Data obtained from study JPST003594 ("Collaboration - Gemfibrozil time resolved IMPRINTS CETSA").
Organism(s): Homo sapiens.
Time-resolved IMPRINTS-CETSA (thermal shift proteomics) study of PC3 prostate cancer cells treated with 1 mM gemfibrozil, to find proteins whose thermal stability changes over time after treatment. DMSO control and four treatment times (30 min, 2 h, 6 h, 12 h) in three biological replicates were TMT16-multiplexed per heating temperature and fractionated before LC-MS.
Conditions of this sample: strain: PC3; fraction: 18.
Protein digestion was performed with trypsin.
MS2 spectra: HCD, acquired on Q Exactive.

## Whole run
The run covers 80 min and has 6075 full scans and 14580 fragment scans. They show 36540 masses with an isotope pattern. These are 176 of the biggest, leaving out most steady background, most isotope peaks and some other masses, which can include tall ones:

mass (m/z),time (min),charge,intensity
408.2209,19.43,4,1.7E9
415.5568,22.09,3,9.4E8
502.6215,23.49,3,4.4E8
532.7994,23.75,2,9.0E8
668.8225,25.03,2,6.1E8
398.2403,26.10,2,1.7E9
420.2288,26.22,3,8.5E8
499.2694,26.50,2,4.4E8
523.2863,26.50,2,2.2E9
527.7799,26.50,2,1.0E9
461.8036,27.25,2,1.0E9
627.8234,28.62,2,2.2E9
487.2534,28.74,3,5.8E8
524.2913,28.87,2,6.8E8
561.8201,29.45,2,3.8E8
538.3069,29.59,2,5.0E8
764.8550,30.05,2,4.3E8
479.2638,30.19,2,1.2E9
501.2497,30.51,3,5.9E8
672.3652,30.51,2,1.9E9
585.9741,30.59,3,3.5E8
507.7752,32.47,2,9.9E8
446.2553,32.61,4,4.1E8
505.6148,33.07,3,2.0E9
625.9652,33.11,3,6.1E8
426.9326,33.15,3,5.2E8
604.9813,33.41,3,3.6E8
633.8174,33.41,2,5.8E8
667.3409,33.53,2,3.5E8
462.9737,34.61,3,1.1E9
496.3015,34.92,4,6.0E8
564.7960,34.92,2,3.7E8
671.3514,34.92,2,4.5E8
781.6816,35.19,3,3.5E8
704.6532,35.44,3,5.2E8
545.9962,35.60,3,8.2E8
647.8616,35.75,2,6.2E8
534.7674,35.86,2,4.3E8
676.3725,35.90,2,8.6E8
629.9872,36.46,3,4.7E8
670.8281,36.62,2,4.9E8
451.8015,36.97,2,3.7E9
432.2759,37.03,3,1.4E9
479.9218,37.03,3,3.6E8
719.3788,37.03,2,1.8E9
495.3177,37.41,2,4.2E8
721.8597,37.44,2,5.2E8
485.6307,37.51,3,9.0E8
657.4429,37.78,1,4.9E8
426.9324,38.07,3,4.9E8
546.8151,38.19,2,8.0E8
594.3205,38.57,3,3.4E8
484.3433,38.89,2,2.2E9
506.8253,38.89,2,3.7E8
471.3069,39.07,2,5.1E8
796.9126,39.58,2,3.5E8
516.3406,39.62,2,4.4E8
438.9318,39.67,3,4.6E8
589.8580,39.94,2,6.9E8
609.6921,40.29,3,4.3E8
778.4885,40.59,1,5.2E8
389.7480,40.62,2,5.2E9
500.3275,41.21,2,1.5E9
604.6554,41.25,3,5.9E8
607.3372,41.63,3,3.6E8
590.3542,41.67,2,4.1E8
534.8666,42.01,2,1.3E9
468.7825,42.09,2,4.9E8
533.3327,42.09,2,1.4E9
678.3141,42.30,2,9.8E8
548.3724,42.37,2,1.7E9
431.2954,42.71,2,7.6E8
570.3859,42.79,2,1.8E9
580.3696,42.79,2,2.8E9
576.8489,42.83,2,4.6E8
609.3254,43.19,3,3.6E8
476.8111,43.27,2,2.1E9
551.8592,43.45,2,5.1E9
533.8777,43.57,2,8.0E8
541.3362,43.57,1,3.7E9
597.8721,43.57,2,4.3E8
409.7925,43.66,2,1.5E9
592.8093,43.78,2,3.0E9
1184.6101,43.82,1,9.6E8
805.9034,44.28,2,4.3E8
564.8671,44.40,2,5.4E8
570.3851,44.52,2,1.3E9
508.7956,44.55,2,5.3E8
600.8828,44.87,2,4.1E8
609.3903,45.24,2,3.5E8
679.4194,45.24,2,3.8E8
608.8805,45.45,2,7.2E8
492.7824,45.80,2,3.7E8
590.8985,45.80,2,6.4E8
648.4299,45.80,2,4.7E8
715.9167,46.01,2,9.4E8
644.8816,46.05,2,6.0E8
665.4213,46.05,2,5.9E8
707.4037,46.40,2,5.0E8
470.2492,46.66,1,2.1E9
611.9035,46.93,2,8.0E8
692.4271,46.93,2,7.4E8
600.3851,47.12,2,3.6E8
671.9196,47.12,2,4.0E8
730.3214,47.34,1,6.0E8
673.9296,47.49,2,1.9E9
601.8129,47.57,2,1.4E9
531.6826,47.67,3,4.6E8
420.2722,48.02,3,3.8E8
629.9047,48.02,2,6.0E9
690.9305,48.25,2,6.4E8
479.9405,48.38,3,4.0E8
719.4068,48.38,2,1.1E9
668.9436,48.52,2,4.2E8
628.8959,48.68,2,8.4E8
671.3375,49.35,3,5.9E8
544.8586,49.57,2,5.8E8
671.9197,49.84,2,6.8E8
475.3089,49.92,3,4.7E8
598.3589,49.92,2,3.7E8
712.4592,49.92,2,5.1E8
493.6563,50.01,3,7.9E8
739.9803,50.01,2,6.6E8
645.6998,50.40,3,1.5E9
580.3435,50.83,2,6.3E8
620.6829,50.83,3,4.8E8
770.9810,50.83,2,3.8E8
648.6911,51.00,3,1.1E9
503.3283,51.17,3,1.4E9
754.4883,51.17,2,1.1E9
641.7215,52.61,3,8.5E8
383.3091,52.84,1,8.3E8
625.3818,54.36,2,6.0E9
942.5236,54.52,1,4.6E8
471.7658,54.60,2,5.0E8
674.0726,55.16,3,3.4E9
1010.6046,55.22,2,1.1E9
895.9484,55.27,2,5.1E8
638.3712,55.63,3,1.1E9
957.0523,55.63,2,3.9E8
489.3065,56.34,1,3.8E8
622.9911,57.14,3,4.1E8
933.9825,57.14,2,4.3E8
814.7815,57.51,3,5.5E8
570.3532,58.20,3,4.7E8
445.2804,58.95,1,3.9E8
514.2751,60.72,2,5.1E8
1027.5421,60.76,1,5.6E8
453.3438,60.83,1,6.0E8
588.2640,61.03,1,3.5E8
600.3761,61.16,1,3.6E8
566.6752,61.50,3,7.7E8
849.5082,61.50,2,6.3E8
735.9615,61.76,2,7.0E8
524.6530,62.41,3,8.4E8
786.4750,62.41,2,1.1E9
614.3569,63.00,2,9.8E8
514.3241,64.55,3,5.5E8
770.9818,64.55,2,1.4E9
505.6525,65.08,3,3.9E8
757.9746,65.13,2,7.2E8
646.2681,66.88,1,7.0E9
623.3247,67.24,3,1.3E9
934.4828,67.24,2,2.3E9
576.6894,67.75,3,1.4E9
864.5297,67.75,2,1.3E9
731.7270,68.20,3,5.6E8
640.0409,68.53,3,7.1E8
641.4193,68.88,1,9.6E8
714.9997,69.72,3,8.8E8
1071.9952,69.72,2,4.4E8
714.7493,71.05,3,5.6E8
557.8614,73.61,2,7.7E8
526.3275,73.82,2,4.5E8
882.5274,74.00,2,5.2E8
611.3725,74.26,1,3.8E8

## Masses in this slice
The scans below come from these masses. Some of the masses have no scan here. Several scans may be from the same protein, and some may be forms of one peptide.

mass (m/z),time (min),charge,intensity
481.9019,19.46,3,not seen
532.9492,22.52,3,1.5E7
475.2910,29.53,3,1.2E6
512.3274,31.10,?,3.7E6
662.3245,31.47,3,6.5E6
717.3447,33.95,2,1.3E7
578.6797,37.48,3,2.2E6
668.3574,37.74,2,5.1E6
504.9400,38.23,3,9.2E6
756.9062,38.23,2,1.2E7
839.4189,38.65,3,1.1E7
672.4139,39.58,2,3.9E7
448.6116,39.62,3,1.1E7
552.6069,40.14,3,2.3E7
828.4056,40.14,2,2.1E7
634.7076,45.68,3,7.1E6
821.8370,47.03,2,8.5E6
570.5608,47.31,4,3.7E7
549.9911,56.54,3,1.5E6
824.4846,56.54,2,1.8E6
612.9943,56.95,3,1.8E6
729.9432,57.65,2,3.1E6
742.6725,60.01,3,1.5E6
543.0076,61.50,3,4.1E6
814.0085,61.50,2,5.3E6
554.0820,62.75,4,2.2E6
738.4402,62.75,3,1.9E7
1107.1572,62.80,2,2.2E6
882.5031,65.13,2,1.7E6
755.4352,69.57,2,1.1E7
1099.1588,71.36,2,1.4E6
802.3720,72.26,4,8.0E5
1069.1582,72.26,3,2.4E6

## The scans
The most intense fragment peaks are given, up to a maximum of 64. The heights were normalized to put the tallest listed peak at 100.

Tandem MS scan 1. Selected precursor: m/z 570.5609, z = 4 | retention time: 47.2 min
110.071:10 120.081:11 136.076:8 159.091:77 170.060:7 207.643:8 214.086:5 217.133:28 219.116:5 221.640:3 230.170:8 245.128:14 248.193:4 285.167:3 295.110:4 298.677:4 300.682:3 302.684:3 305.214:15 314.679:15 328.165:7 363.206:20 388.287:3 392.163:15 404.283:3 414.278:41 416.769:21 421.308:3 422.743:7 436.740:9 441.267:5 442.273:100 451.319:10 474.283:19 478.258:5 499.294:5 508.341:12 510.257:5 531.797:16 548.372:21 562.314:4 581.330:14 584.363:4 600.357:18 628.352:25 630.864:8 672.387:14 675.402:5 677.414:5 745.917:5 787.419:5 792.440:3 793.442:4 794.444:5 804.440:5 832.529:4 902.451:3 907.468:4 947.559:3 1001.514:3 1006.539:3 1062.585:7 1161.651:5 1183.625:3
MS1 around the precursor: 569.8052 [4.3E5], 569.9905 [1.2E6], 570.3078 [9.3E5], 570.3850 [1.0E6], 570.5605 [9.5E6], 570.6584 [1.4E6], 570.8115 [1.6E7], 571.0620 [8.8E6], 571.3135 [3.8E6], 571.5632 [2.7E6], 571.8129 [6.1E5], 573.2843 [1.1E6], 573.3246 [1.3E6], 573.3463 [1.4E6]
Best match: (tmtpro)-HWPFM(ox)VVN(deam)DAGRPK(tmtpro), probability 0.99
Protein: Heat shock cognate 71 kDa protein (HSPA8, P11142)
Annotation: 110.071 [imm H] | 120.081 [imm F] | 159.091 [imm W] | 217.133 [PF-CO internal] | 221.640 [b1 2+] | 245.128 [PF internal] | 285.167 [AGR internal] | 295.110 [FM(ox) internal] | 305.214 [tag ion] | 314.679 [b2 2+] | 363.206 [b3 2+] | 392.163 [PFM(ox) internal] | 414.278 [a1] | 416.769 [y5 2+] | 436.740 [b4 2+] | 442.273 [b1] | 451.319 [y1] | 474.283 [y6 2+] | 510.257 [b5 2+] | 531.797 [y7 2+] | 548.372 [y2] | 581.330 [y8 2+] | 600.357 [a2] | 628.352 [b2] | 630.864 [y9 2+] | 832.529 [y5] | 947.559 [y6] | 1062.585 [y7] | 1161.651 [y8]

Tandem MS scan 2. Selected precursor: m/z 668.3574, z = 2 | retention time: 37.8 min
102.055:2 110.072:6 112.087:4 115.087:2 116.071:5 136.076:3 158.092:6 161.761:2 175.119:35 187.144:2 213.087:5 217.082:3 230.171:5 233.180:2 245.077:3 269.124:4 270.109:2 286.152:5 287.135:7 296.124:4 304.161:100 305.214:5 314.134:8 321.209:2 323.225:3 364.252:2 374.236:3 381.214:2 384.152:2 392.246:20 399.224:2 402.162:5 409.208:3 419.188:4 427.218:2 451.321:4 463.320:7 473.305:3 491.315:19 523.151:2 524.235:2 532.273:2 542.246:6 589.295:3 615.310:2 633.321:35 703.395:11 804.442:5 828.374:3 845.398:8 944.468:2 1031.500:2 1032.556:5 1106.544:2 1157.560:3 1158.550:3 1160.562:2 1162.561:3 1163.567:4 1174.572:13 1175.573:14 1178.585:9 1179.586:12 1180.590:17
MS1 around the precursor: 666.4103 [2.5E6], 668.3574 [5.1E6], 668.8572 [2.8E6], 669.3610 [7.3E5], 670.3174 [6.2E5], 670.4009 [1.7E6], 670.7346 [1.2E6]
Best match: (tmtpro)-SVPDTIDER, probability 0.99
Protein: Plastin-3 (PLS3, P13797) (or a close relative)
Annotation: 102.055 [imm E] | 112.087 [imm R-NH3] | 158.092 [y1-NH3] | 175.119 [y1] | 213.087 [PD internal] | 217.082 [DT internal] | 245.077 [DE internal] | 286.152 [y2-H2O] | 287.135 [y2-NH3] | 296.124 [PDT-H2O internal] | 304.161 [y2] | 305.214 [tag ion] | 314.134 [PDT internal] | 364.252 [a1] | 392.246 [b1] | 402.162 [y3-NH3] | 419.188 [y3] | 427.218 [PDTI internal] | 463.320 [a2] | 473.305 [b2-H2O] | 491.315 [b2] | 532.273 [y4] | 542.246 [PDTID internal] | 615.310 [y5-H2O] | 633.321 [y5] | 703.395 [b4] | 804.442 [b5] | 828.374 [y7-NH3] | 845.398 [y7] | 944.468 [y8] | 1032.556 [b7]

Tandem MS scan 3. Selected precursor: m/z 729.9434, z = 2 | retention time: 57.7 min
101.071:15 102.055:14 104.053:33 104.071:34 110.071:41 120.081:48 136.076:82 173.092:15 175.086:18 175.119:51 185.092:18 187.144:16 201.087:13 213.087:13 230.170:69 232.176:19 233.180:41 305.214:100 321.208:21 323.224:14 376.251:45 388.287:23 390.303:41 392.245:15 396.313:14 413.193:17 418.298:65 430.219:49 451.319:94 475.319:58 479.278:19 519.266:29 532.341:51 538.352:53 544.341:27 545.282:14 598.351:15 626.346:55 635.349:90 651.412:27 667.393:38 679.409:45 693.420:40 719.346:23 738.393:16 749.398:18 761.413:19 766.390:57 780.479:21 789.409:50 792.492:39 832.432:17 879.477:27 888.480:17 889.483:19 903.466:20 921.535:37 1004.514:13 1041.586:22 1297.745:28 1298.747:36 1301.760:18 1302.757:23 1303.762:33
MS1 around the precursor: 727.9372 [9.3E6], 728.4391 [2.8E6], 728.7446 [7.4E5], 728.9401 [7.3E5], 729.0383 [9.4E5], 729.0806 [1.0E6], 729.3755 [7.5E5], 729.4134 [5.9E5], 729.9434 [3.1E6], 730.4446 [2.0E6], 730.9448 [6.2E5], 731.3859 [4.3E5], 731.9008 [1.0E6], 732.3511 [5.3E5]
Best match: (tmtpro)-LNFLESK(tmtpro), probability 0.99
Protein: AMP deaminase 3 (AMPD3, Q01432)
Annotation: 102.055 [imm E] | 120.081 [imm F] | 305.214 [tag ion] | 390.303 [a1] | 418.298 [b1] | 451.319 [y1] | 532.341 [b2] | 538.352 [y2] | 651.412 [a3] | 667.393 [y3] | 679.409 [b3] | 780.479 [y4] | 792.492 [b4] | 921.535 [b5] | 1041.586 [y6]

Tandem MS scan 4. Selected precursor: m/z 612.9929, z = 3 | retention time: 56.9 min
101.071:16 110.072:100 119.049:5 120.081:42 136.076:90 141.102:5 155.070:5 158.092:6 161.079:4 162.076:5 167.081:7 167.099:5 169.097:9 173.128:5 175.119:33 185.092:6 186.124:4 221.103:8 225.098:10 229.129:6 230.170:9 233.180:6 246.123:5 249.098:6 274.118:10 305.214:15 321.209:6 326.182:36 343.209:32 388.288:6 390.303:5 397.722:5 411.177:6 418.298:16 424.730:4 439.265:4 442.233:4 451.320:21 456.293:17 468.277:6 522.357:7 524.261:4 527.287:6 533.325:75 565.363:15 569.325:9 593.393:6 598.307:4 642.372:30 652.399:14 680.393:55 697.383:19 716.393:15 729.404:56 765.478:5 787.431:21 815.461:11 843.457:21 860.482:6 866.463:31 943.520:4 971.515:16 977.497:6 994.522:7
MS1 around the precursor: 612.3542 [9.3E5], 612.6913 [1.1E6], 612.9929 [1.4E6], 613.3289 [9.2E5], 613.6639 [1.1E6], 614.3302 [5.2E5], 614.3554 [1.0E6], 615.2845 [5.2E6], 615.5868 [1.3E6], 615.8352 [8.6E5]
Best match: (tmtpro)-LDFYQHSWLPAR, probability 0.99
Protein: MYG1 exonuclease (MYG1, Q9HB07)
Annotation: 101.071 [imm Q] | 110.072 [imm H] | 120.081 [imm F] | 136.076 [imm Y] | 141.102 [PA-CO internal] | 158.092 [y1-NH3] | 169.097 [PA internal] | 175.119 [y1] | 225.098 [HS internal] | 229.129 [y2-NH3] | 246.123 [SW-CO internal] | 274.118 [SW internal] | 305.214 [tag ion] | 326.182 [y3-NH3] | 343.209 [y3] | 390.303 [a1] | 411.177 [HSW internal] | 418.298 [b1] | 424.730 [y7-H2O 2+] | 439.265 [y4-NH3] | 456.293 [y4] | 524.261 [HSWL internal] | 533.325 [b2] | 598.307 [b7 2+] | 642.372 [y5] | 652.399 [a3] | 680.393 [b3] | 729.404 [y6] | 815.461 [a4] | 843.457 [b4] | 866.463 [y7] | 943.520 [a5] | 971.515 [b5] | 977.497 [y8-NH3] | 994.522 [y8]

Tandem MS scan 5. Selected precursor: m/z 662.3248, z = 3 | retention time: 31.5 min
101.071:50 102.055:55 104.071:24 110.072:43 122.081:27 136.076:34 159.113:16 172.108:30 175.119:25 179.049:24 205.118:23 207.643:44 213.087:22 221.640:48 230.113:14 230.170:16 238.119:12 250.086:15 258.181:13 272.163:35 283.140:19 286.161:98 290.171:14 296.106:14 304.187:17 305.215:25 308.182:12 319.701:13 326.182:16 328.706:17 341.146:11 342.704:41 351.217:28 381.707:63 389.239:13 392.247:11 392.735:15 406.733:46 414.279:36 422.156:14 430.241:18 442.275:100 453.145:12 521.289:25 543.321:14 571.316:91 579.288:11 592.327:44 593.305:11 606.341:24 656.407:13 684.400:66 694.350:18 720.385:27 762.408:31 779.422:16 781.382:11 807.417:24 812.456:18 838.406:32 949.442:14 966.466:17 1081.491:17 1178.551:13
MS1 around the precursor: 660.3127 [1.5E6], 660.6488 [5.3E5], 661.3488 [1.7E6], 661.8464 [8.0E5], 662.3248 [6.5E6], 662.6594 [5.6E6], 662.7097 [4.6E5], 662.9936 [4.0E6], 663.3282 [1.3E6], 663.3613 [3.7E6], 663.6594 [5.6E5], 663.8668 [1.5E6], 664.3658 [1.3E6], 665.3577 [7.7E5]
Best match: (tmtpro)-SEAAGSPDQGSTYSPAR, probability 0.99
Protein: Chloride channel CLIC-like protein 1 (CLCC1, Q96S66)
Annotation: 101.071 [imm Q] | 102.055 [imm E] | 136.076 [imm Y] | 172.108 [y3 2+] | 175.119 [y1] | 305.215 [tag ion] | 326.182 [y3-NH3] | 341.146 [PDQ internal] | 392.247 [b1] | 430.241 [y4] | 521.289 [b2] | 592.327 [b3] | 593.305 [y5] | 694.350 [y6] | 720.385 [b5] | 779.422 [a6] | 781.382 [y7] | 807.417 [b6] | 838.406 [y8] | 949.442 [y9-NH3] | 966.466 [y9] | 1081.491 [y10] | 1178.551 [y11]

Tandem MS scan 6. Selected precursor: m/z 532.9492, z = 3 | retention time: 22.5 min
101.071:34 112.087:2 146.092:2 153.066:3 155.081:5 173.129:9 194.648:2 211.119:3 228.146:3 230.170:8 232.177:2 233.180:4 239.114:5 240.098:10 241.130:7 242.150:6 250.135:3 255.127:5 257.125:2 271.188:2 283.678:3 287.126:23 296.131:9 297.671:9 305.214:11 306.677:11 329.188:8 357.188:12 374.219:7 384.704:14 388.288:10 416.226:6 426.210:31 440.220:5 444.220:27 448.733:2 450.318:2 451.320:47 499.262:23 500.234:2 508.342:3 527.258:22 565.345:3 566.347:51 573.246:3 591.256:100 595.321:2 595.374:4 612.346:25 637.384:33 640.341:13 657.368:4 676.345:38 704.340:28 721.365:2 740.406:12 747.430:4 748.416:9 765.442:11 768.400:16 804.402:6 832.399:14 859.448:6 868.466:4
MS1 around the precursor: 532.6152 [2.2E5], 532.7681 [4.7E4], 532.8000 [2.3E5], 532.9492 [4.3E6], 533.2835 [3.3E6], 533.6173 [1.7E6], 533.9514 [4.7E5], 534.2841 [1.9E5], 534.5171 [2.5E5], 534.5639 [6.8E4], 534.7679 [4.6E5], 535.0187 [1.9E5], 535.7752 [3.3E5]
Best match: RAESM(ox)LQQADK(tmtpro), probability 0.99
Protein: Plastin-3 (PLS3, P13797)
Annotation: 101.071 [imm Q] | 112.087 [imm R-NH3] | 211.119 [b2-NH3] | 228.146 [b2] | 242.150 [LQ internal] | 257.125 [QQ internal] | 283.678 [y2 2+] | 287.126 [b5-H2O 2+] | 296.131 [b5 2+] | 305.214 [tag ion] | 357.188 [b3] | 374.219 [y4-H2O 2+] | 416.226 [a4] | 426.210 [b4-H2O] | 444.220 [b4] | 451.320 [y1] | 527.258 [b5-CH4SO] | 566.347 [y2] | 573.246 [b5-H2O] | 591.256 [b5] | 637.384 [y3] | 640.341 [b6-CH4SO] | 676.345 [y9-H2O 2+] | 704.340 [b6] | 747.430 [y4-H2O] | 748.416 [y4-NH3] | 765.442 [y4] | 768.400 [b7-CH4SO] | 804.402 [a7] | 832.399 [b7]

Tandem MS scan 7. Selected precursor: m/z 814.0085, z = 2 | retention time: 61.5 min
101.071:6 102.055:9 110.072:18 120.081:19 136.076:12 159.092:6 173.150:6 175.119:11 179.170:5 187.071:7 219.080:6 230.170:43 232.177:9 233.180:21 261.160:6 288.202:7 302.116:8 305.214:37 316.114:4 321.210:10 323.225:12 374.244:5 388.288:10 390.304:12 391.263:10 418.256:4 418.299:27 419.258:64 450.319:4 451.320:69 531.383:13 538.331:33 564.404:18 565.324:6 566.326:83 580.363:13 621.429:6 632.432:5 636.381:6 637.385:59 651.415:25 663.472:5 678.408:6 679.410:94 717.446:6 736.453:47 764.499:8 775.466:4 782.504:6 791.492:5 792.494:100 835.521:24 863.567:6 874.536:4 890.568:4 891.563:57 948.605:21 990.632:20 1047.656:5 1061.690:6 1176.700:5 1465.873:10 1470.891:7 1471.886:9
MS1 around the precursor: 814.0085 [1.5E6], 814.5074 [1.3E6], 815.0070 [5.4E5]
Best match: (tmtpro)-NFILVVGEK(tmtpro), probability 0.99
Protein: Threonine--tRNA ligase 1, cytoplasmic (TARS1, P26639) (or a close relative)
Annotation: 102.055 [imm E] | 120.081 [imm F] | 187.071 [GE internal] | 261.160 [FI internal] | 305.214 [tag ion] | 374.244 [FIL internal] | 391.263 [a1] | 419.258 [b1] | 451.320 [y1] | 538.331 [a2] | 566.326 [b2] | 580.363 [y2] | 637.385 [y3] | 651.415 [a3] | 679.410 [b3] | 736.453 [y4] | 764.499 [a4] | 775.466 [b4-NH3] | 792.494 [b4] | 835.521 [y5] | 863.567 [a5] | 874.536 [b5-NH3] | 891.563 [b5] | 948.605 [y6] | 990.632 [b6] | 1047.656 [b7] | 1061.690 [y7] | 1176.700 [b8]

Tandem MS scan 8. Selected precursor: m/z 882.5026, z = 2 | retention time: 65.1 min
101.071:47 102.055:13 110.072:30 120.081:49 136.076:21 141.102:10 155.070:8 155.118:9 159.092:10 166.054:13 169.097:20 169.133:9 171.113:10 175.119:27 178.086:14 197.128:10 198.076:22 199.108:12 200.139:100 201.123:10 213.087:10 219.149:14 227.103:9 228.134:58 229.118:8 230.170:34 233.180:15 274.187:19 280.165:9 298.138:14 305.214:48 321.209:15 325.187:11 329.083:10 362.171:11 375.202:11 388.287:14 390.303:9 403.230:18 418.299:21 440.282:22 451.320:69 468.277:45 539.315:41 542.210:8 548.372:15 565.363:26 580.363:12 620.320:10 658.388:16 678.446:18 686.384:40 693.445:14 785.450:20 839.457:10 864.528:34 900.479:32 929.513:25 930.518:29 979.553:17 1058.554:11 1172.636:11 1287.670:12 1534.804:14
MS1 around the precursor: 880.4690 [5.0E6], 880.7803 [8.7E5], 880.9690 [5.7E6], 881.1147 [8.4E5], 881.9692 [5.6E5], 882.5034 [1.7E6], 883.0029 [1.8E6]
Best match: (tmtpro)-YAFVN(deam)WINK(tmtpro), probability 0.99
Protein: Plastin-3 (PLS3, P13797) (or a close relative)
Annotation: 120.081 [imm F] | 136.076 [imm Y] | 159.092 [imm W] | 305.214 [tag ion] | 362.171 [FVN(deam) internal] | 440.282 [a1] | 451.320 [y1] | 468.277 [b1] | 539.315 [b2] | 565.363 [y2] | 658.388 [a3] | 678.446 [y3] | 686.384 [b3] | 785.450 [b4] | 864.528 [y4] | 900.479 [b5] | 979.553 [y5]

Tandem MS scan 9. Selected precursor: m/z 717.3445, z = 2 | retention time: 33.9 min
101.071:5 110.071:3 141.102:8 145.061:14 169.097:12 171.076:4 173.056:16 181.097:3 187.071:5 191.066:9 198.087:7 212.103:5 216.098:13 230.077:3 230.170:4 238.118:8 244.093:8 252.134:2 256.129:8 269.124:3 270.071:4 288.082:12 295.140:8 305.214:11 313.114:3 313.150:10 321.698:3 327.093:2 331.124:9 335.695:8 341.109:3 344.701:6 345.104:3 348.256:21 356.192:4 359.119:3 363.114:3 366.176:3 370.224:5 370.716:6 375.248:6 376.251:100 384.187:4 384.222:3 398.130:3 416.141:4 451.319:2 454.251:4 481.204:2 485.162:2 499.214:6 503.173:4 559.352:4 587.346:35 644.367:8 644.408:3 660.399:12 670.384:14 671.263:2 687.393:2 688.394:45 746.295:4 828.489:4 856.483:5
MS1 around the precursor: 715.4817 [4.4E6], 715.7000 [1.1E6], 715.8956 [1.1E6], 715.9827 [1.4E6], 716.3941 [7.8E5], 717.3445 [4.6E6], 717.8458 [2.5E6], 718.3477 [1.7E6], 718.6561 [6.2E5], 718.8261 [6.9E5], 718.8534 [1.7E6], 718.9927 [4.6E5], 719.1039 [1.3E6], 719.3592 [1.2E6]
Best match: no reliable match

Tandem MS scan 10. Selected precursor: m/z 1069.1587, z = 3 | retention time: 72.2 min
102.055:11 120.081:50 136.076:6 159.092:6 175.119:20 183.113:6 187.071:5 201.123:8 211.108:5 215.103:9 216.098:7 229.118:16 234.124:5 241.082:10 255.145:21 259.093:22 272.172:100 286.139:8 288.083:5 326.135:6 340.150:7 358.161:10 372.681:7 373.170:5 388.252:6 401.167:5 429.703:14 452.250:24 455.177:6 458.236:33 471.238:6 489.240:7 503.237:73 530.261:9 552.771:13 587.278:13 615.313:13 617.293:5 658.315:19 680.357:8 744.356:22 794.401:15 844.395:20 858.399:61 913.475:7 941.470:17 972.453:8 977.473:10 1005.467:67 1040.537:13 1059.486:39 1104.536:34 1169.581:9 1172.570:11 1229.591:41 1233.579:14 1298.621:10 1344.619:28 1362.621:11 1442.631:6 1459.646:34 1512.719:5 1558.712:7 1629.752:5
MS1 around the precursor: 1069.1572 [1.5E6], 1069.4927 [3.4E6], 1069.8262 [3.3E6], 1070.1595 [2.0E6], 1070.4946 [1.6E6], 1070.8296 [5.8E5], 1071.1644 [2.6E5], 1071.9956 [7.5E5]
Best match: (tmtpro)-M(ox)YENFVEEVDAVDN(deam)GISQWAEGEPR, probability 0.99
Protein: MYG1 exonuclease (MYG1, Q9HB07)
Annotation: 102.055 [imm E] | 120.081 [imm F] | 136.076 [imm Y] | 159.092 [imm W] | 175.119 [y1] | 183.113 [IS-H2O internal] | 187.071 [DA internal] | 201.123 [IS internal] | 211.108 [VE-H2O internal] | 215.103 [VD internal] | 216.098 [SQ internal] | 229.118 [VE internal] | 241.082 [EE-H2O internal] | 255.145 [y2-NH3] | 259.093 [EE internal] | 272.172 [y2] | 286.139 [VDA internal] | 288.083 [DN(deam)G internal] | 340.150 [VEE-H2O internal] | 358.161 [VEE internal] | 373.170 [N(deam)GIS internal] | 401.167 [DAVD internal] | 452.250 [b1] | 458.236 [y4] | 587.278 [y5] | 615.313 [b2] | 658.315 [y6] | 680.357 [b3-CH4SO] | 744.356 [b3] | 794.401 [b4-CH4SO] | 844.395 [y7] | 858.399 [b4] | 941.470 [b5-CH4SO] | 972.453 [y8] | 977.473 [a5] | 1005.467 [b5] | 1040.537 [b6-CH4SO] | 1059.486 [y9] | 1104.536 [b6] | 1169.581 [b7-CH4SO] | 1172.570 [y10] | 1229.591 [y11] | 1233.579 [b7] | 1298.621 [b8-CH4SO] | 1344.619 [y12] | 1362.621 [b8] | 1442.631 [y13-NH3] | 1459.646 [y13] | 1512.719 [b10-CH4SO] | 1558.712 [y14] | 1629.752 [y15]

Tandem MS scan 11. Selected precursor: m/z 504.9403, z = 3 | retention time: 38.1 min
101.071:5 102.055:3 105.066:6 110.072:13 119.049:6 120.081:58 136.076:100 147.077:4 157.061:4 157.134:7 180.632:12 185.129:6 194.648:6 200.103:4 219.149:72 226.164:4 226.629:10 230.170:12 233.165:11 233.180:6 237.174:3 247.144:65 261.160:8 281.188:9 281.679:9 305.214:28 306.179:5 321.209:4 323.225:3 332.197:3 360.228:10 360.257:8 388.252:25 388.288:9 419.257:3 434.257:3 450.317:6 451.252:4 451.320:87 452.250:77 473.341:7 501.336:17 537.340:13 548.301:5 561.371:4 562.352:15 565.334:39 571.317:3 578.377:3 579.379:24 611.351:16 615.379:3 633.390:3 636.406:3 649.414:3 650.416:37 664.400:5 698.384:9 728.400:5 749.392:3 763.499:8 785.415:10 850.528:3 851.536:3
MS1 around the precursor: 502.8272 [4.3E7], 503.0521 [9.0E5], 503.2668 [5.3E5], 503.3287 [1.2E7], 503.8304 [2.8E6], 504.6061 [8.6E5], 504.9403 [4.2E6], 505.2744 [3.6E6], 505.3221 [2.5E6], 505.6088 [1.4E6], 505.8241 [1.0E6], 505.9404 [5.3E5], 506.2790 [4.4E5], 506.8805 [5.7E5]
Best match: (tmtpro)-M(ox)LYSSC(cam)K(tmtpro), probability 0.99
Protein: Twinfilin-2 (TWF2, Q6IBS0) (or a close relative)
Annotation: 136.076 [imm Y] | 226.164 [y1 2+] | 305.214 [tag ion] | 306.179 [y2 2+] | 451.320 [y1] | 452.250 [b1] | 501.336 [b2-CH4SO] | 537.340 [a2] | 565.334 [b2] | 611.351 [y2] | 664.400 [b3-CH4SO] | 698.384 [y3] | 728.400 [b3] | 785.415 [y4]

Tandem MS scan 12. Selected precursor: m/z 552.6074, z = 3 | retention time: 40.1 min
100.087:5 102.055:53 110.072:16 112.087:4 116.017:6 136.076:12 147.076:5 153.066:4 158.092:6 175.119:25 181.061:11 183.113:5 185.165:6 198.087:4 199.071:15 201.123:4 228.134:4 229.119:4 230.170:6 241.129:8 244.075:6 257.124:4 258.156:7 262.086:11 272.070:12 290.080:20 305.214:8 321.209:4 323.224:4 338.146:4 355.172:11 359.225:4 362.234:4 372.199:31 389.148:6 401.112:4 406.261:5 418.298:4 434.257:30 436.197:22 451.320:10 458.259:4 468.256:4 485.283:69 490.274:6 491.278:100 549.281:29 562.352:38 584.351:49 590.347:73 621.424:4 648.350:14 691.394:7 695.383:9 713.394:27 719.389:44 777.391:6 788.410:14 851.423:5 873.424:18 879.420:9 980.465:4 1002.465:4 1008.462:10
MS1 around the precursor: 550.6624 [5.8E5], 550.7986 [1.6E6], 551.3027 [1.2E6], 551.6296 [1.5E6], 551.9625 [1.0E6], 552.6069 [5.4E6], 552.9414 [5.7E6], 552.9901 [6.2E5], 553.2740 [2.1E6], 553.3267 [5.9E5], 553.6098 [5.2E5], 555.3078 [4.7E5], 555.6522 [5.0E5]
Best match: (tmtpro)-EGVEC(cam)EVINM(ox)R, probability 0.99
Protein: Pyruvate dehydrogenase E1 component subunit beta, mitochondrial (PDHB, P11177)
Annotation: 102.055 [imm E] | 112.087 [imm R-NH3] | 153.066 [y2-NH3 2+] | 158.092 [y1-NH3] | 175.119 [y1] | 201.123 [VE-CO internal] | 228.134 [IN internal] | 229.119 [VE internal] | 258.156 [y2-CH4SO] | 262.086 [NM(ox) internal] | 272.070 [EC(cam)-H2O internal] | 290.080 [EC(cam) internal] | 305.214 [tag ion] | 372.199 [y3-CH4SO] | 389.148 [VEC(cam) internal] | 406.261 [a1] | 434.257 [b1] | 436.197 [y3] | 485.283 [y4-CH4SO] | 491.278 [b2] | 549.281 [y4] | 562.352 [a3] | 584.351 [y5-CH4SO] | 590.347 [b3] | 648.350 [y5] | 691.394 [a4] | 713.394 [y6-CH4SO] | 719.389 [b4] | 777.391 [y6] | 851.423 [a5] | 873.424 [y7-CH4SO] | 879.420 [b5] | 980.465 [a6] | 1002.465 [y8-CH4SO] | 1008.462 [b6]

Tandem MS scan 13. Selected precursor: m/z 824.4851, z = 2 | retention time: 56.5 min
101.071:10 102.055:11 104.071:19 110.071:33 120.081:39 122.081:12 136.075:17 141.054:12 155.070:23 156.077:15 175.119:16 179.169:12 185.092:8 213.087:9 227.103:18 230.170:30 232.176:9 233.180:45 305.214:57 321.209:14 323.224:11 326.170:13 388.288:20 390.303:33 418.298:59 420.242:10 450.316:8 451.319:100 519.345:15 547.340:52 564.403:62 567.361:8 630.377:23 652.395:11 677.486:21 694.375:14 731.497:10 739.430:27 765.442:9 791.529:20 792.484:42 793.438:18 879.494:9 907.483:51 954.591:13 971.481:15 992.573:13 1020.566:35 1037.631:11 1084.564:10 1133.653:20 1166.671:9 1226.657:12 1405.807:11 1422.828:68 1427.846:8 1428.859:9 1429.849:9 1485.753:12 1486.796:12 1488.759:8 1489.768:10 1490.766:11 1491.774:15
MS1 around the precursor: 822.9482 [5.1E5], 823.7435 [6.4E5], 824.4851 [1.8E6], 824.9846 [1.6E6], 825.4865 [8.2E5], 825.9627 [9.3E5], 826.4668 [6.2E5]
Best match: (tmtpro)-LEM(ox)YNILK(tmtpro), probability 0.99
Protein: Threonine--tRNA ligase 1, cytoplasmic (TARS1, P26639)
Annotation: 102.055 [imm E] | 136.075 [imm Y] | 305.214 [tag ion] | 390.303 [a1] | 418.298 [b1] | 451.319 [y1] | 519.345 [a2] | 547.340 [b2] | 564.403 [y2] | 630.377 [b3-CH4SO] | 677.486 [y3] | 694.375 [b3] | 791.529 [y4] | 792.484 [precursor-CH4SO 2+] | 793.438 [b4-CH4SO] | 907.483 [b5-CH4SO] | 954.591 [y5] | 971.481 [b5] | 1020.566 [b6-CH4SO] | 1037.631 [y6-CH4SO] | 1084.564 [b6] | 1133.653 [b7-CH4SO] | 1166.671 [y7-CH4SO]

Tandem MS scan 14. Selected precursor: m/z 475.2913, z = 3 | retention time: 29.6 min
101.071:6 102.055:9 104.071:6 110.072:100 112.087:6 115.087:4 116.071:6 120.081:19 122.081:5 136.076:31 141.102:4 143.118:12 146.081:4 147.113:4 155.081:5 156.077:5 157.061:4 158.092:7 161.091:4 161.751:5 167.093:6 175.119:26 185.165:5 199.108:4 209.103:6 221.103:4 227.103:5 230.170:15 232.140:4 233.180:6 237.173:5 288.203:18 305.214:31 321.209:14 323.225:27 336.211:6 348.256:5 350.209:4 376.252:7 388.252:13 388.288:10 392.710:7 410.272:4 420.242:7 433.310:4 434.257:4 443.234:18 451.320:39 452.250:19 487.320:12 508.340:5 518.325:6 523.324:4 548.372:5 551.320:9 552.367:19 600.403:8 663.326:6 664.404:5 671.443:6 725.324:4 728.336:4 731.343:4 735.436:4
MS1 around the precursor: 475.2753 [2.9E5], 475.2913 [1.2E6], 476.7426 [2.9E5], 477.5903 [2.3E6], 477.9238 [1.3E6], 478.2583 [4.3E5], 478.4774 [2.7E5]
Best match: (tmtpro)-M(ox)VIAHTK(tmtpro), probability 0.99
Protein: Beta-glucuronidase (GUSB, P08236)
Annotation: 110.072 [imm H] | 305.214 [tag ion] | 336.211 [y3-H2O 2+] | 433.310 [y1-H2O] | 451.320 [y1] | 452.250 [b1] | 487.320 [b2-CH4SO] | 523.324 [a2] | 551.320 [b2] | 552.367 [y2] | 600.403 [b3-CH4SO] | 664.404 [b3] | 671.443 [b4-CH4SO] | 735.436 [b4]

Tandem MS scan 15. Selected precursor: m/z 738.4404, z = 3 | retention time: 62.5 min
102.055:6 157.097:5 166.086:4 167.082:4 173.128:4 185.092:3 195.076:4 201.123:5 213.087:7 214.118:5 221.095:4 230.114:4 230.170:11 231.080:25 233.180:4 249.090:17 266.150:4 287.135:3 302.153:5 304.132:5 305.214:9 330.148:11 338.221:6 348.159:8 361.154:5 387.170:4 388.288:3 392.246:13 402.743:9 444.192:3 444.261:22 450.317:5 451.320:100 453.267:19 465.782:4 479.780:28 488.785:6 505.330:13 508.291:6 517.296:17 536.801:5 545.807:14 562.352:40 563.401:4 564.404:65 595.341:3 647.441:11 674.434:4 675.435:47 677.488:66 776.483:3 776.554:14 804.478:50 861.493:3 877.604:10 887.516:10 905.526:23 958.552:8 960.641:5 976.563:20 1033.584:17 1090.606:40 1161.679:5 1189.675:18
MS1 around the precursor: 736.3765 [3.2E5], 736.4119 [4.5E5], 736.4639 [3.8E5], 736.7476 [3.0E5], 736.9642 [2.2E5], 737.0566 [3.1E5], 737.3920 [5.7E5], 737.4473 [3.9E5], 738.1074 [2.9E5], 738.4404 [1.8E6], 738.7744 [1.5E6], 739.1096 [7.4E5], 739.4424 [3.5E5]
Best match: (tmtpro)-SLGIETAGGVM(ox)TVLIK(tmtpro), probability 0.99
Protein: Heat shock cognate 71 kDa protein (HSPA8, P11142)
Annotation: 102.055 [imm E] | 157.097 [GV internal] | 173.128 [TV-CO internal] | 201.123 [TV internal] | 214.118 [GGV internal] | 221.095 [M(ox)T-CO internal] | 230.114 [TAG internal] | 231.080 [M(ox)T-H2O internal] | 249.090 [M(ox)T internal] | 287.135 [TAGG internal] | 304.132 [GVM(ox) internal] | 305.214 [tag ion] | 330.148 [VM(ox)T-H2O internal] | 348.159 [VM(ox)T internal] | 361.154 [GGVM(ox) internal] | 392.246 [b1] | 451.320 [y1] | 505.330 [b2] | 562.352 [b3] | 564.404 [y2] | 647.441 [a4] | 675.435 [b4] | 677.488 [y3] | 776.483 [a5] | 776.554 [y4] | 804.478 [b5] | 877.604 [y5] | 887.516 [b6-H2O] | 905.526 [b6] | 958.552 [b7-H2O] | 960.641 [y6-CH4SO] | 976.563 [b7] | 1033.584 [b8] | 1090.606 [b9] | 1161.679 [a10] | 1189.675 [b10]

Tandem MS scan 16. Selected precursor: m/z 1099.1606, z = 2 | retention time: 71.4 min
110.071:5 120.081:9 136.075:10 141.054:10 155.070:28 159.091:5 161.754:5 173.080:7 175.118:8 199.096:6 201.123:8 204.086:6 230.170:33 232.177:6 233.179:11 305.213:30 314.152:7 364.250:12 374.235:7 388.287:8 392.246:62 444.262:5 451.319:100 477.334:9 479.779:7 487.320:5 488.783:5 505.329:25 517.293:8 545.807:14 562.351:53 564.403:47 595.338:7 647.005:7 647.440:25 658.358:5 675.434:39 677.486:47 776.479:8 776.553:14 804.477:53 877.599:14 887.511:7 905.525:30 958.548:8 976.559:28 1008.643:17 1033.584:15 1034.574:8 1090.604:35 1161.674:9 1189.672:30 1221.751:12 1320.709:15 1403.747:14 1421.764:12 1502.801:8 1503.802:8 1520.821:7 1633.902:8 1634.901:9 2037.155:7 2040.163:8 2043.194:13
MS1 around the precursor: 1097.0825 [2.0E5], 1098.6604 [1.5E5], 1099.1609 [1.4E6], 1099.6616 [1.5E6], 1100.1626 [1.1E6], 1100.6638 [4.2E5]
Relative to scan 15, the neutral mass is about 15.99 Da lighter. Shared peaks include scan 15's b8, b9, b10, y1, y2, y3, y4 and y5.
Best match: (tmtpro)-SLGIETAGGVMTVLIK(tmtpro), probability 0.99
Protein: Heat shock cognate 71 kDa protein (HSPA8, P11142)
Annotation: 201.123 [TV internal] | 305.213 [tag ion] | 364.250 [a1] | 392.246 [b1] | 451.319 [y1] | 477.334 [a2] | 487.320 [b2-H2O] | 505.329 [b2] | 562.351 [b3] | 564.403 [y2] | 647.440 [a4] | 675.434 [b4] | 677.486 [y3] | 776.479 [a5] | 776.553 [y4] | 804.477 [b5] | 877.599 [y5] | 887.511 [b6-H2O] | 905.525 [b6] | 958.548 [b7-H2O] | 976.559 [b7] | 1008.643 [y6] | 1033.584 [b8] | 1090.604 [b9] | 1161.674 [a10] | 1189.672 [b10] | 1221.751 [y9] | 1320.709 [b11] | 1403.747 [b12-H2O] | 1421.764 [b12] | 1520.821 [b13] | 1633.902 [b14] | 1634.901 [b14 M+1]

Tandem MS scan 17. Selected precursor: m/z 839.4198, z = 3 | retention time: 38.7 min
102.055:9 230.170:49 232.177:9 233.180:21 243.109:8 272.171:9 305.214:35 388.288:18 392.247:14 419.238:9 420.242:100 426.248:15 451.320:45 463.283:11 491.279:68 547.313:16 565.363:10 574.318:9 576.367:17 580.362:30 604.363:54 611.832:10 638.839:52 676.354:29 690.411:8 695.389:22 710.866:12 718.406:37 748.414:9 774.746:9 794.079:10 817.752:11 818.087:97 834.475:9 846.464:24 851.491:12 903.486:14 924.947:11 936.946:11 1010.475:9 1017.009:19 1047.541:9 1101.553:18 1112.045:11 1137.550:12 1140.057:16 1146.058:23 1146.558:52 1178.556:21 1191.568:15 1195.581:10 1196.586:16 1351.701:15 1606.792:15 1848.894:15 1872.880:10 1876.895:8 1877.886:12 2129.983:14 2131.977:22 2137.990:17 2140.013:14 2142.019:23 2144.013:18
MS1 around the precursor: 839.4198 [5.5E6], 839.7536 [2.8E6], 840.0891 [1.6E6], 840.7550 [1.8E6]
Best match: (tmtpro)-DAINQGM(ox)DEELERDEK(tmtpro), probability 0.99
Protein: Pyruvate dehydrogenase E1 component subunit beta, mitochondrial (PDHB, P11177)
Annotation: 102.055 [imm E] | 305.214 [tag ion] | 392.247 [a1] | 420.242 [b1] | 426.248 [y4 2+] | 451.320 [y1] | 463.283 [a2] | 491.279 [b2] | 547.313 [y6 2+] | 576.367 [a3] | 580.362 [y2] | 604.363 [b3] | 611.832 [y7 2+] | 676.354 [y8 2+] | 690.411 [a4] | 695.389 [y3] | 718.406 [b4] | 818.087 [precursor-CH4SO 3+] | 846.464 [b5] | 851.491 [y4] | 903.486 [b6] | 1101.553 [b8-CH4SO] | 1351.701 [y8] | 1606.792 [y11-CH4SO] | 1848.894 [y13-CH4SO] | 1872.880 [b14-CH4SO]

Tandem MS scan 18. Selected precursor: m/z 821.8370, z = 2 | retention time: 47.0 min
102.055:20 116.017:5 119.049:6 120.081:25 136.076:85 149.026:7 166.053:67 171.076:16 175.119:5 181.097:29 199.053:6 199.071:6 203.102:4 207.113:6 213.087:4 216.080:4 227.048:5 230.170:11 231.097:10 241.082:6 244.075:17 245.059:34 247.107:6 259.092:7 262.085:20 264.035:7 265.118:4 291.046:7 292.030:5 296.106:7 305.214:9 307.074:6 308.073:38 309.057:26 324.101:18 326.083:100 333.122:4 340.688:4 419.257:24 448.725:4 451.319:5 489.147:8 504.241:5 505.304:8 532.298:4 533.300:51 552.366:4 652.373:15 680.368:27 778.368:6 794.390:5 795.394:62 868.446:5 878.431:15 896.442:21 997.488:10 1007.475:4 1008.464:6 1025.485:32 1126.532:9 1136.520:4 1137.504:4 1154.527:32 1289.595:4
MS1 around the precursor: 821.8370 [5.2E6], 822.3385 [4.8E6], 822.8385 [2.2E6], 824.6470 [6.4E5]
Best match: (tmtpro)-NNFDTEEYC(cam)M(ox), probability 0.99
Protein: Amyloid-beta precursor protein (APP, P05067)
Annotation: 102.055 [imm E] | 120.081 [imm F] | 136.076 [imm Y] | 166.053 [y1] | 203.102 [TE-CO internal] | 213.087 [TE-H2O internal] | 231.097 [TE internal] | 241.082 [EE-H2O internal] | 259.092 [EE internal] | 262.085 [y2-CH4SO] | 296.106 [YC(cam)-CO internal] | 305.214 [tag ion] | 308.073 [y2-H2O] | 324.101 [YC(cam) internal] | 326.083 [y2] | 419.257 [b1] | 489.147 [y3] | 505.304 [a2] | 533.300 [b2] | 652.373 [a3] | 680.368 [b3] | 778.368 [b4-NH3] | 795.394 [b4] | 868.446 [a5] | 878.431 [b5-H2O] | 896.442 [b5] | 997.488 [a6] | 1007.475 [b6-H2O] | 1008.464 [b6-NH3] | 1025.485 [b6] | 1126.532 [a7] | 1136.520 [b7-H2O] | 1137.504 [b7-NH3] | 1154.527 [b7]

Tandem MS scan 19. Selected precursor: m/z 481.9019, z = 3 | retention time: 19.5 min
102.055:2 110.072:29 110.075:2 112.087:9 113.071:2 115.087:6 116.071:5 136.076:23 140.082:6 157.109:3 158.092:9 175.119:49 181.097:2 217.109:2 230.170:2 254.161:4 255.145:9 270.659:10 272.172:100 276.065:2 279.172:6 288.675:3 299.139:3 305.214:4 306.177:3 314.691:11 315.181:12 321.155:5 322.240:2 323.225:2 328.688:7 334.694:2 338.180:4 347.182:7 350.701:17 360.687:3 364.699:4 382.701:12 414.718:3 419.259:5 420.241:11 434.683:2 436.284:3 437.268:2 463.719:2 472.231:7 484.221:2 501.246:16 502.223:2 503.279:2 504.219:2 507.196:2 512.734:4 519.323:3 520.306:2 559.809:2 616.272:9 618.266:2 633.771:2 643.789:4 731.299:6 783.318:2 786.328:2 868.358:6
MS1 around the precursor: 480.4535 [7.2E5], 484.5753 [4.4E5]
Best match: (tmtpro)-DRHDDYYR, probability 0.99
Protein: Cleavage and polyadenylation specificity factor subunit 6 (CPSF6, Q16630)
Annotation: 110.072 [imm H] | 112.087 [imm R-NH3] | 136.076 [imm Y] | 157.109 [y1-H2O] | 158.092 [y1-NH3] | 175.119 [y1] | 288.675 [b2 2+] | 305.214 [tag ion] | 321.155 [y2-NH3] | 338.180 [y2] | 414.718 [b4 2+] | 420.241 [b1] | 434.683 [y6 2+] | 463.719 [b5-NH3 2+] | 472.231 [b5 2+] | 484.221 [y3-NH3] | 501.246 [y3] | 504.219 [y7-NH3 2+] | 512.734 [y7 2+] | 616.272 [y4] | 731.299 [y5] | 868.358 [y6]

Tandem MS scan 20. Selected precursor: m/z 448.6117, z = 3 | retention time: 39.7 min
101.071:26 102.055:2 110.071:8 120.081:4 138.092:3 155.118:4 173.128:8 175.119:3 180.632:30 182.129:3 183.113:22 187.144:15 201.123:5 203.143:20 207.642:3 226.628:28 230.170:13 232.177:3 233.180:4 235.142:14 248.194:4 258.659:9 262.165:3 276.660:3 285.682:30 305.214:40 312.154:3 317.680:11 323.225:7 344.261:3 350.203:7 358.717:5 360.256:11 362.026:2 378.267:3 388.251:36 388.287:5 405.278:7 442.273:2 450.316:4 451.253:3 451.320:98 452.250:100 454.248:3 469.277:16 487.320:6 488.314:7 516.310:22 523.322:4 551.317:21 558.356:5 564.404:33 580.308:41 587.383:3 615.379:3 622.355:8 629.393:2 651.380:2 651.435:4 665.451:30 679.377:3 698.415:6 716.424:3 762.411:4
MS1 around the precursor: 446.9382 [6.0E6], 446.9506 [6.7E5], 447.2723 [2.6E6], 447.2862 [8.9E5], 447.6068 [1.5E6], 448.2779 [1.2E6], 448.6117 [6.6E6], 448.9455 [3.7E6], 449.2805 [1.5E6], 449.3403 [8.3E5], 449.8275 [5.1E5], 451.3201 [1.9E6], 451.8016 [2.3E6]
Best match: (tmtpro)-M(ox)VAASIK(tmtpro), probability 0.98
Protein: Bleomycin hydrolase (BLMH, Q13867)
Annotation: 305.214 [tag ion] | 388.251 [y5-H2O 2+] | 451.320 [y1] | 452.250 [b1] | 487.320 [b2-CH4SO] | 523.322 [a2] | 551.317 [b2] | 558.356 [b3-CH4SO] | 564.404 [y2] | 622.355 [b3] | 629.393 [b4-CH4SO] | 651.435 [y3] | 716.424 [b5-CH4SO] | 762.411 [b5-H2O]

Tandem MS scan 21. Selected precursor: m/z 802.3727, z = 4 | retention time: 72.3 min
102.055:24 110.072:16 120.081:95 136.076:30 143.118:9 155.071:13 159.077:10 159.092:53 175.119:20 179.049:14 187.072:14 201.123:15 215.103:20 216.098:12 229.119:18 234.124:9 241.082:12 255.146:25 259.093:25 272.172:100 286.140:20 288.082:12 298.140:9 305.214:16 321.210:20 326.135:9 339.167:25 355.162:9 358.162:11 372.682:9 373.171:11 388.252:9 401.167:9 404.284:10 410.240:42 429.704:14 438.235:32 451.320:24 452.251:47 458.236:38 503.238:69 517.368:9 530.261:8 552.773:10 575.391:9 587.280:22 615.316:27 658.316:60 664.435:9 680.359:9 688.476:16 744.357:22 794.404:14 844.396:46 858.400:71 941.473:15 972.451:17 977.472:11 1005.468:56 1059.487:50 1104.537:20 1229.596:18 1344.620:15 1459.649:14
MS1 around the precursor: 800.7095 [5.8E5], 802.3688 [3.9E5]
Best match: (tmtpro)-M(ox)YENFVEEVDAVDN(deam)GISQWAEGEPR selected as M+1, probability 0.90
Protein: MYG1 exonuclease (MYG1, Q9HB07)
Annotation: 102.055 [imm E] | 120.081 [imm F] | 136.076 [imm Y] | 159.077 [DA-CO internal] | 159.092 [imm W] | 175.119 [y1] | 187.072 [DA internal] | 201.123 [IS internal] | 215.103 [VD internal] | 216.098 [SQ internal] | 229.119 [VE internal] | 241.082 [EE-H2O internal] | 255.146 [y2-NH3] | 259.093 [EE internal] | 272.172 [y2] | 286.140 [VDA internal] | 288.082 [DN(deam)G internal] | 305.214 [tag ion] | 358.162 [VEE internal] | 373.171 [N(deam)GIS internal] | 401.167 [DAVD internal] | 452.251 [b1] | 458.236 [y4] | 587.280 [y5] | 615.316 [b2] | 658.316 [y6] | 680.359 [b3-CH4SO] | 744.357 [b3] | 794.404 [b4-CH4SO] | 844.396 [y7] | 858.400 [b4] | 941.473 [b5-CH4SO] | 972.451 [y8] | 977.472 [a5] | 1005.468 [b5] | 1059.487 [y9] | 1104.537 [b6] | 1229.596 [y11] | 1344.620 [y12] | 1459.649 [y13]

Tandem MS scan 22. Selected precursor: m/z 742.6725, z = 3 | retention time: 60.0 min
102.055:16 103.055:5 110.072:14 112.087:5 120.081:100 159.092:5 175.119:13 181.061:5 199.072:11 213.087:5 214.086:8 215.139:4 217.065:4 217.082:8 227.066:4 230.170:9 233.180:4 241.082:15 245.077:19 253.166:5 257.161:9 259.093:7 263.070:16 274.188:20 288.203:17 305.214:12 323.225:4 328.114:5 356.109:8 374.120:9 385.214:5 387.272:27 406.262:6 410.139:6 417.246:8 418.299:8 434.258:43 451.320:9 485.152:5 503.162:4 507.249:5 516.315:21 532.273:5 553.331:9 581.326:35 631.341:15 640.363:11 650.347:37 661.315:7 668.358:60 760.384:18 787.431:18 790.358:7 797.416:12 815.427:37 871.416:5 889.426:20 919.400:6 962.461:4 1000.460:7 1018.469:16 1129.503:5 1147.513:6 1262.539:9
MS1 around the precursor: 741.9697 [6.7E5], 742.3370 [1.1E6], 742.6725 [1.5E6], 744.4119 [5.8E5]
Best match: (tmtpro)-EFSFM(ox)DEEEEDEIRV selected as M+2, probability 0.99
Protein: Cdc42 effector protein 4 (CDC42EP4, Q9H3Q1)
Annotation: 102.055 [imm E] | 112.087 [imm R-NH3] | 120.081 [imm F] | 217.082 [DE-CO internal] | 227.066 [DE-H2O internal] | 241.082 [EE-H2O internal] | 245.077 [DE internal] | 257.161 [y2-NH3] | 259.093 [EE internal] | 263.070 [M(ox)D internal] | 274.188 [y2] | 305.214 [tag ion] | 356.109 [DEE-H2O internal] | 374.120 [DEE internal] | 387.272 [y3] | 406.262 [a1] | 410.139 [FM(ox)D internal] | 434.258 [b1] | 503.162 [DEEE internal] | 516.315 [y4] | 553.331 [a2] | 581.326 [b2] | 631.341 [y5] | 640.363 [a3] | 650.347 [b3-H2O] | 668.358 [b3] | 760.384 [y6] | 787.431 [a4] | 797.416 [b4-H2O] | 815.427 [b4] | 871.416 [y7-H2O] | 889.426 [y7] | 962.461 [b5] | 1000.460 [y8-H2O] | 1018.469 [y8] | 1129.503 [y9-H2O] | 1147.513 [y9] | 1262.539 [y10]

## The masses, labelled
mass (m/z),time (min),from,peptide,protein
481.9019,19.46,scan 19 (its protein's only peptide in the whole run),(tmtpro)-DRHDDYYR,CPSF6 (rests on one peptide)
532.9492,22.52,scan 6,RAESM(ox)LQQADK(tmtpro),PLS3
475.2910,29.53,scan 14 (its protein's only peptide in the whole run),(tmtpro)-M(ox)VIAHTK(tmtpro),GUSB (rests on one peptide)
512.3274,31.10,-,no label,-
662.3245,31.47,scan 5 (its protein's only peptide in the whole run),(tmtpro)-SEAAGSPDQGSTYSPAR,CLCC1 (rests on one peptide)
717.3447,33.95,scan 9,no label,-
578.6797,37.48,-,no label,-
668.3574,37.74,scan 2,(tmtpro)-SVPDTIDER,PLS3 (or a close relative)
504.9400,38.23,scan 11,(tmtpro)-M(ox)LYSSC(cam)K(tmtpro),TWF2 (or a close relative)
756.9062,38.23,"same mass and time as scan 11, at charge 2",(tmtpro)-M(ox)LYSSC(cam)K(tmtpro),TWF2 (or a close relative)
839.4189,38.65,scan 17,(tmtpro)-DAINQGM(ox)DEELERDEK(tmtpro),PDHB
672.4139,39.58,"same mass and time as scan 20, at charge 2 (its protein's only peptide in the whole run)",(tmtpro)-M(ox)VAASIK(tmtpro),BLMH (rests on one peptide)
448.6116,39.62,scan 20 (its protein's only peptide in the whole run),(tmtpro)-M(ox)VAASIK(tmtpro),BLMH (rests on one peptide)
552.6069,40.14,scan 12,(tmtpro)-EGVEC(cam)EVINM(ox)R,PDHB
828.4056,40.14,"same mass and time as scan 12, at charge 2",(tmtpro)-EGVEC(cam)EVINM(ox)R,PDHB
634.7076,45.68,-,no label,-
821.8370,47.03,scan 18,(tmtpro)-NNFDTEEYC(cam)M(ox),APP
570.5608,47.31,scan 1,(tmtpro)-HWPFM(ox)VVN(deam)DAGRPK(tmtpro),HSPA8
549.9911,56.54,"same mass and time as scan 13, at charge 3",(tmtpro)-LEM(ox)YNILK(tmtpro),TARS1
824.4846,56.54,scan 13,(tmtpro)-LEM(ox)YNILK(tmtpro),TARS1
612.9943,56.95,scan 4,(tmtpro)-LDFYQHSWLPAR,MYG1
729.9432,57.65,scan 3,(tmtpro)-LNFLESK(tmtpro),AMPD3
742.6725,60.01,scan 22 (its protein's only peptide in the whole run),(tmtpro)-EFSFM(ox)DEEEEDEIRV selected as M+2,CDC42EP4 (rests on one peptide)
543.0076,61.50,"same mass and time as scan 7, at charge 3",(tmtpro)-NFILVVGEK(tmtpro),TARS1 (or a close relative)
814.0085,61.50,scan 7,(tmtpro)-NFILVVGEK(tmtpro),TARS1 (or a close relative)
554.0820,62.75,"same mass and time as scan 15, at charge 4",(tmtpro)-SLGIETAGGVM(ox)TVLIK(tmtpro),HSPA8
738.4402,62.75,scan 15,(tmtpro)-SLGIETAGGVM(ox)TVLIK(tmtpro),HSPA8
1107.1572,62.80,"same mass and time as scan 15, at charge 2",(tmtpro)-SLGIETAGGVM(ox)TVLIK(tmtpro),HSPA8
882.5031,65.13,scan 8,(tmtpro)-YAFVN(deam)WINK(tmtpro),PLS3 (or a close relative)
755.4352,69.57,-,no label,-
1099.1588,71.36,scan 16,(tmtpro)-SLGIETAGGVMTVLIK(tmtpro),HSPA8
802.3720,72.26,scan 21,(tmtpro)-M(ox)YENFVEEVDAVDN(deam)GISQWAEGEPR selected as M+1,MYG1
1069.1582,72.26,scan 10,(tmtpro)-M(ox)YENFVEEVDAVDN(deam)GISQWAEGEPR,MYG1

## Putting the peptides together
- Scans 1, 15 and 16: 2 peptides of Heat shock cognate 71 kDa protein (HSPA8, P11142). These scans cover residues 89-102 and 400-415 of its 646 residues.
- Scans 2, 6 and 8: 3 peptides of Plastin-3 (PLS3, P13797). These scans cover residues 127-135, 173-181 and 336-346 of its 630 residues. 2 of the peptides could also come from a close relative.
- Scans 4, 10 and 21: 2 peptides of MYG1 exonuclease (MYG1, Q9HB07). These scans cover residues 164-188 and 232-243 of its 376 residues.
- Scans 7 and 13: 2 peptides of Threonine--tRNA ligase 1, cytoplasmic (TARS1, P26639). These scans cover residues 58-65 and 671-679 of its 723 residues. 1 of the peptides could also come from a close relative.
- Scans 12 and 17: 2 peptides of Pyruvate dehydrogenase E1 component subunit beta, mitochondrial (PDHB, P11177). These scans cover residues 37-52 and 259-269 of its 359 residues.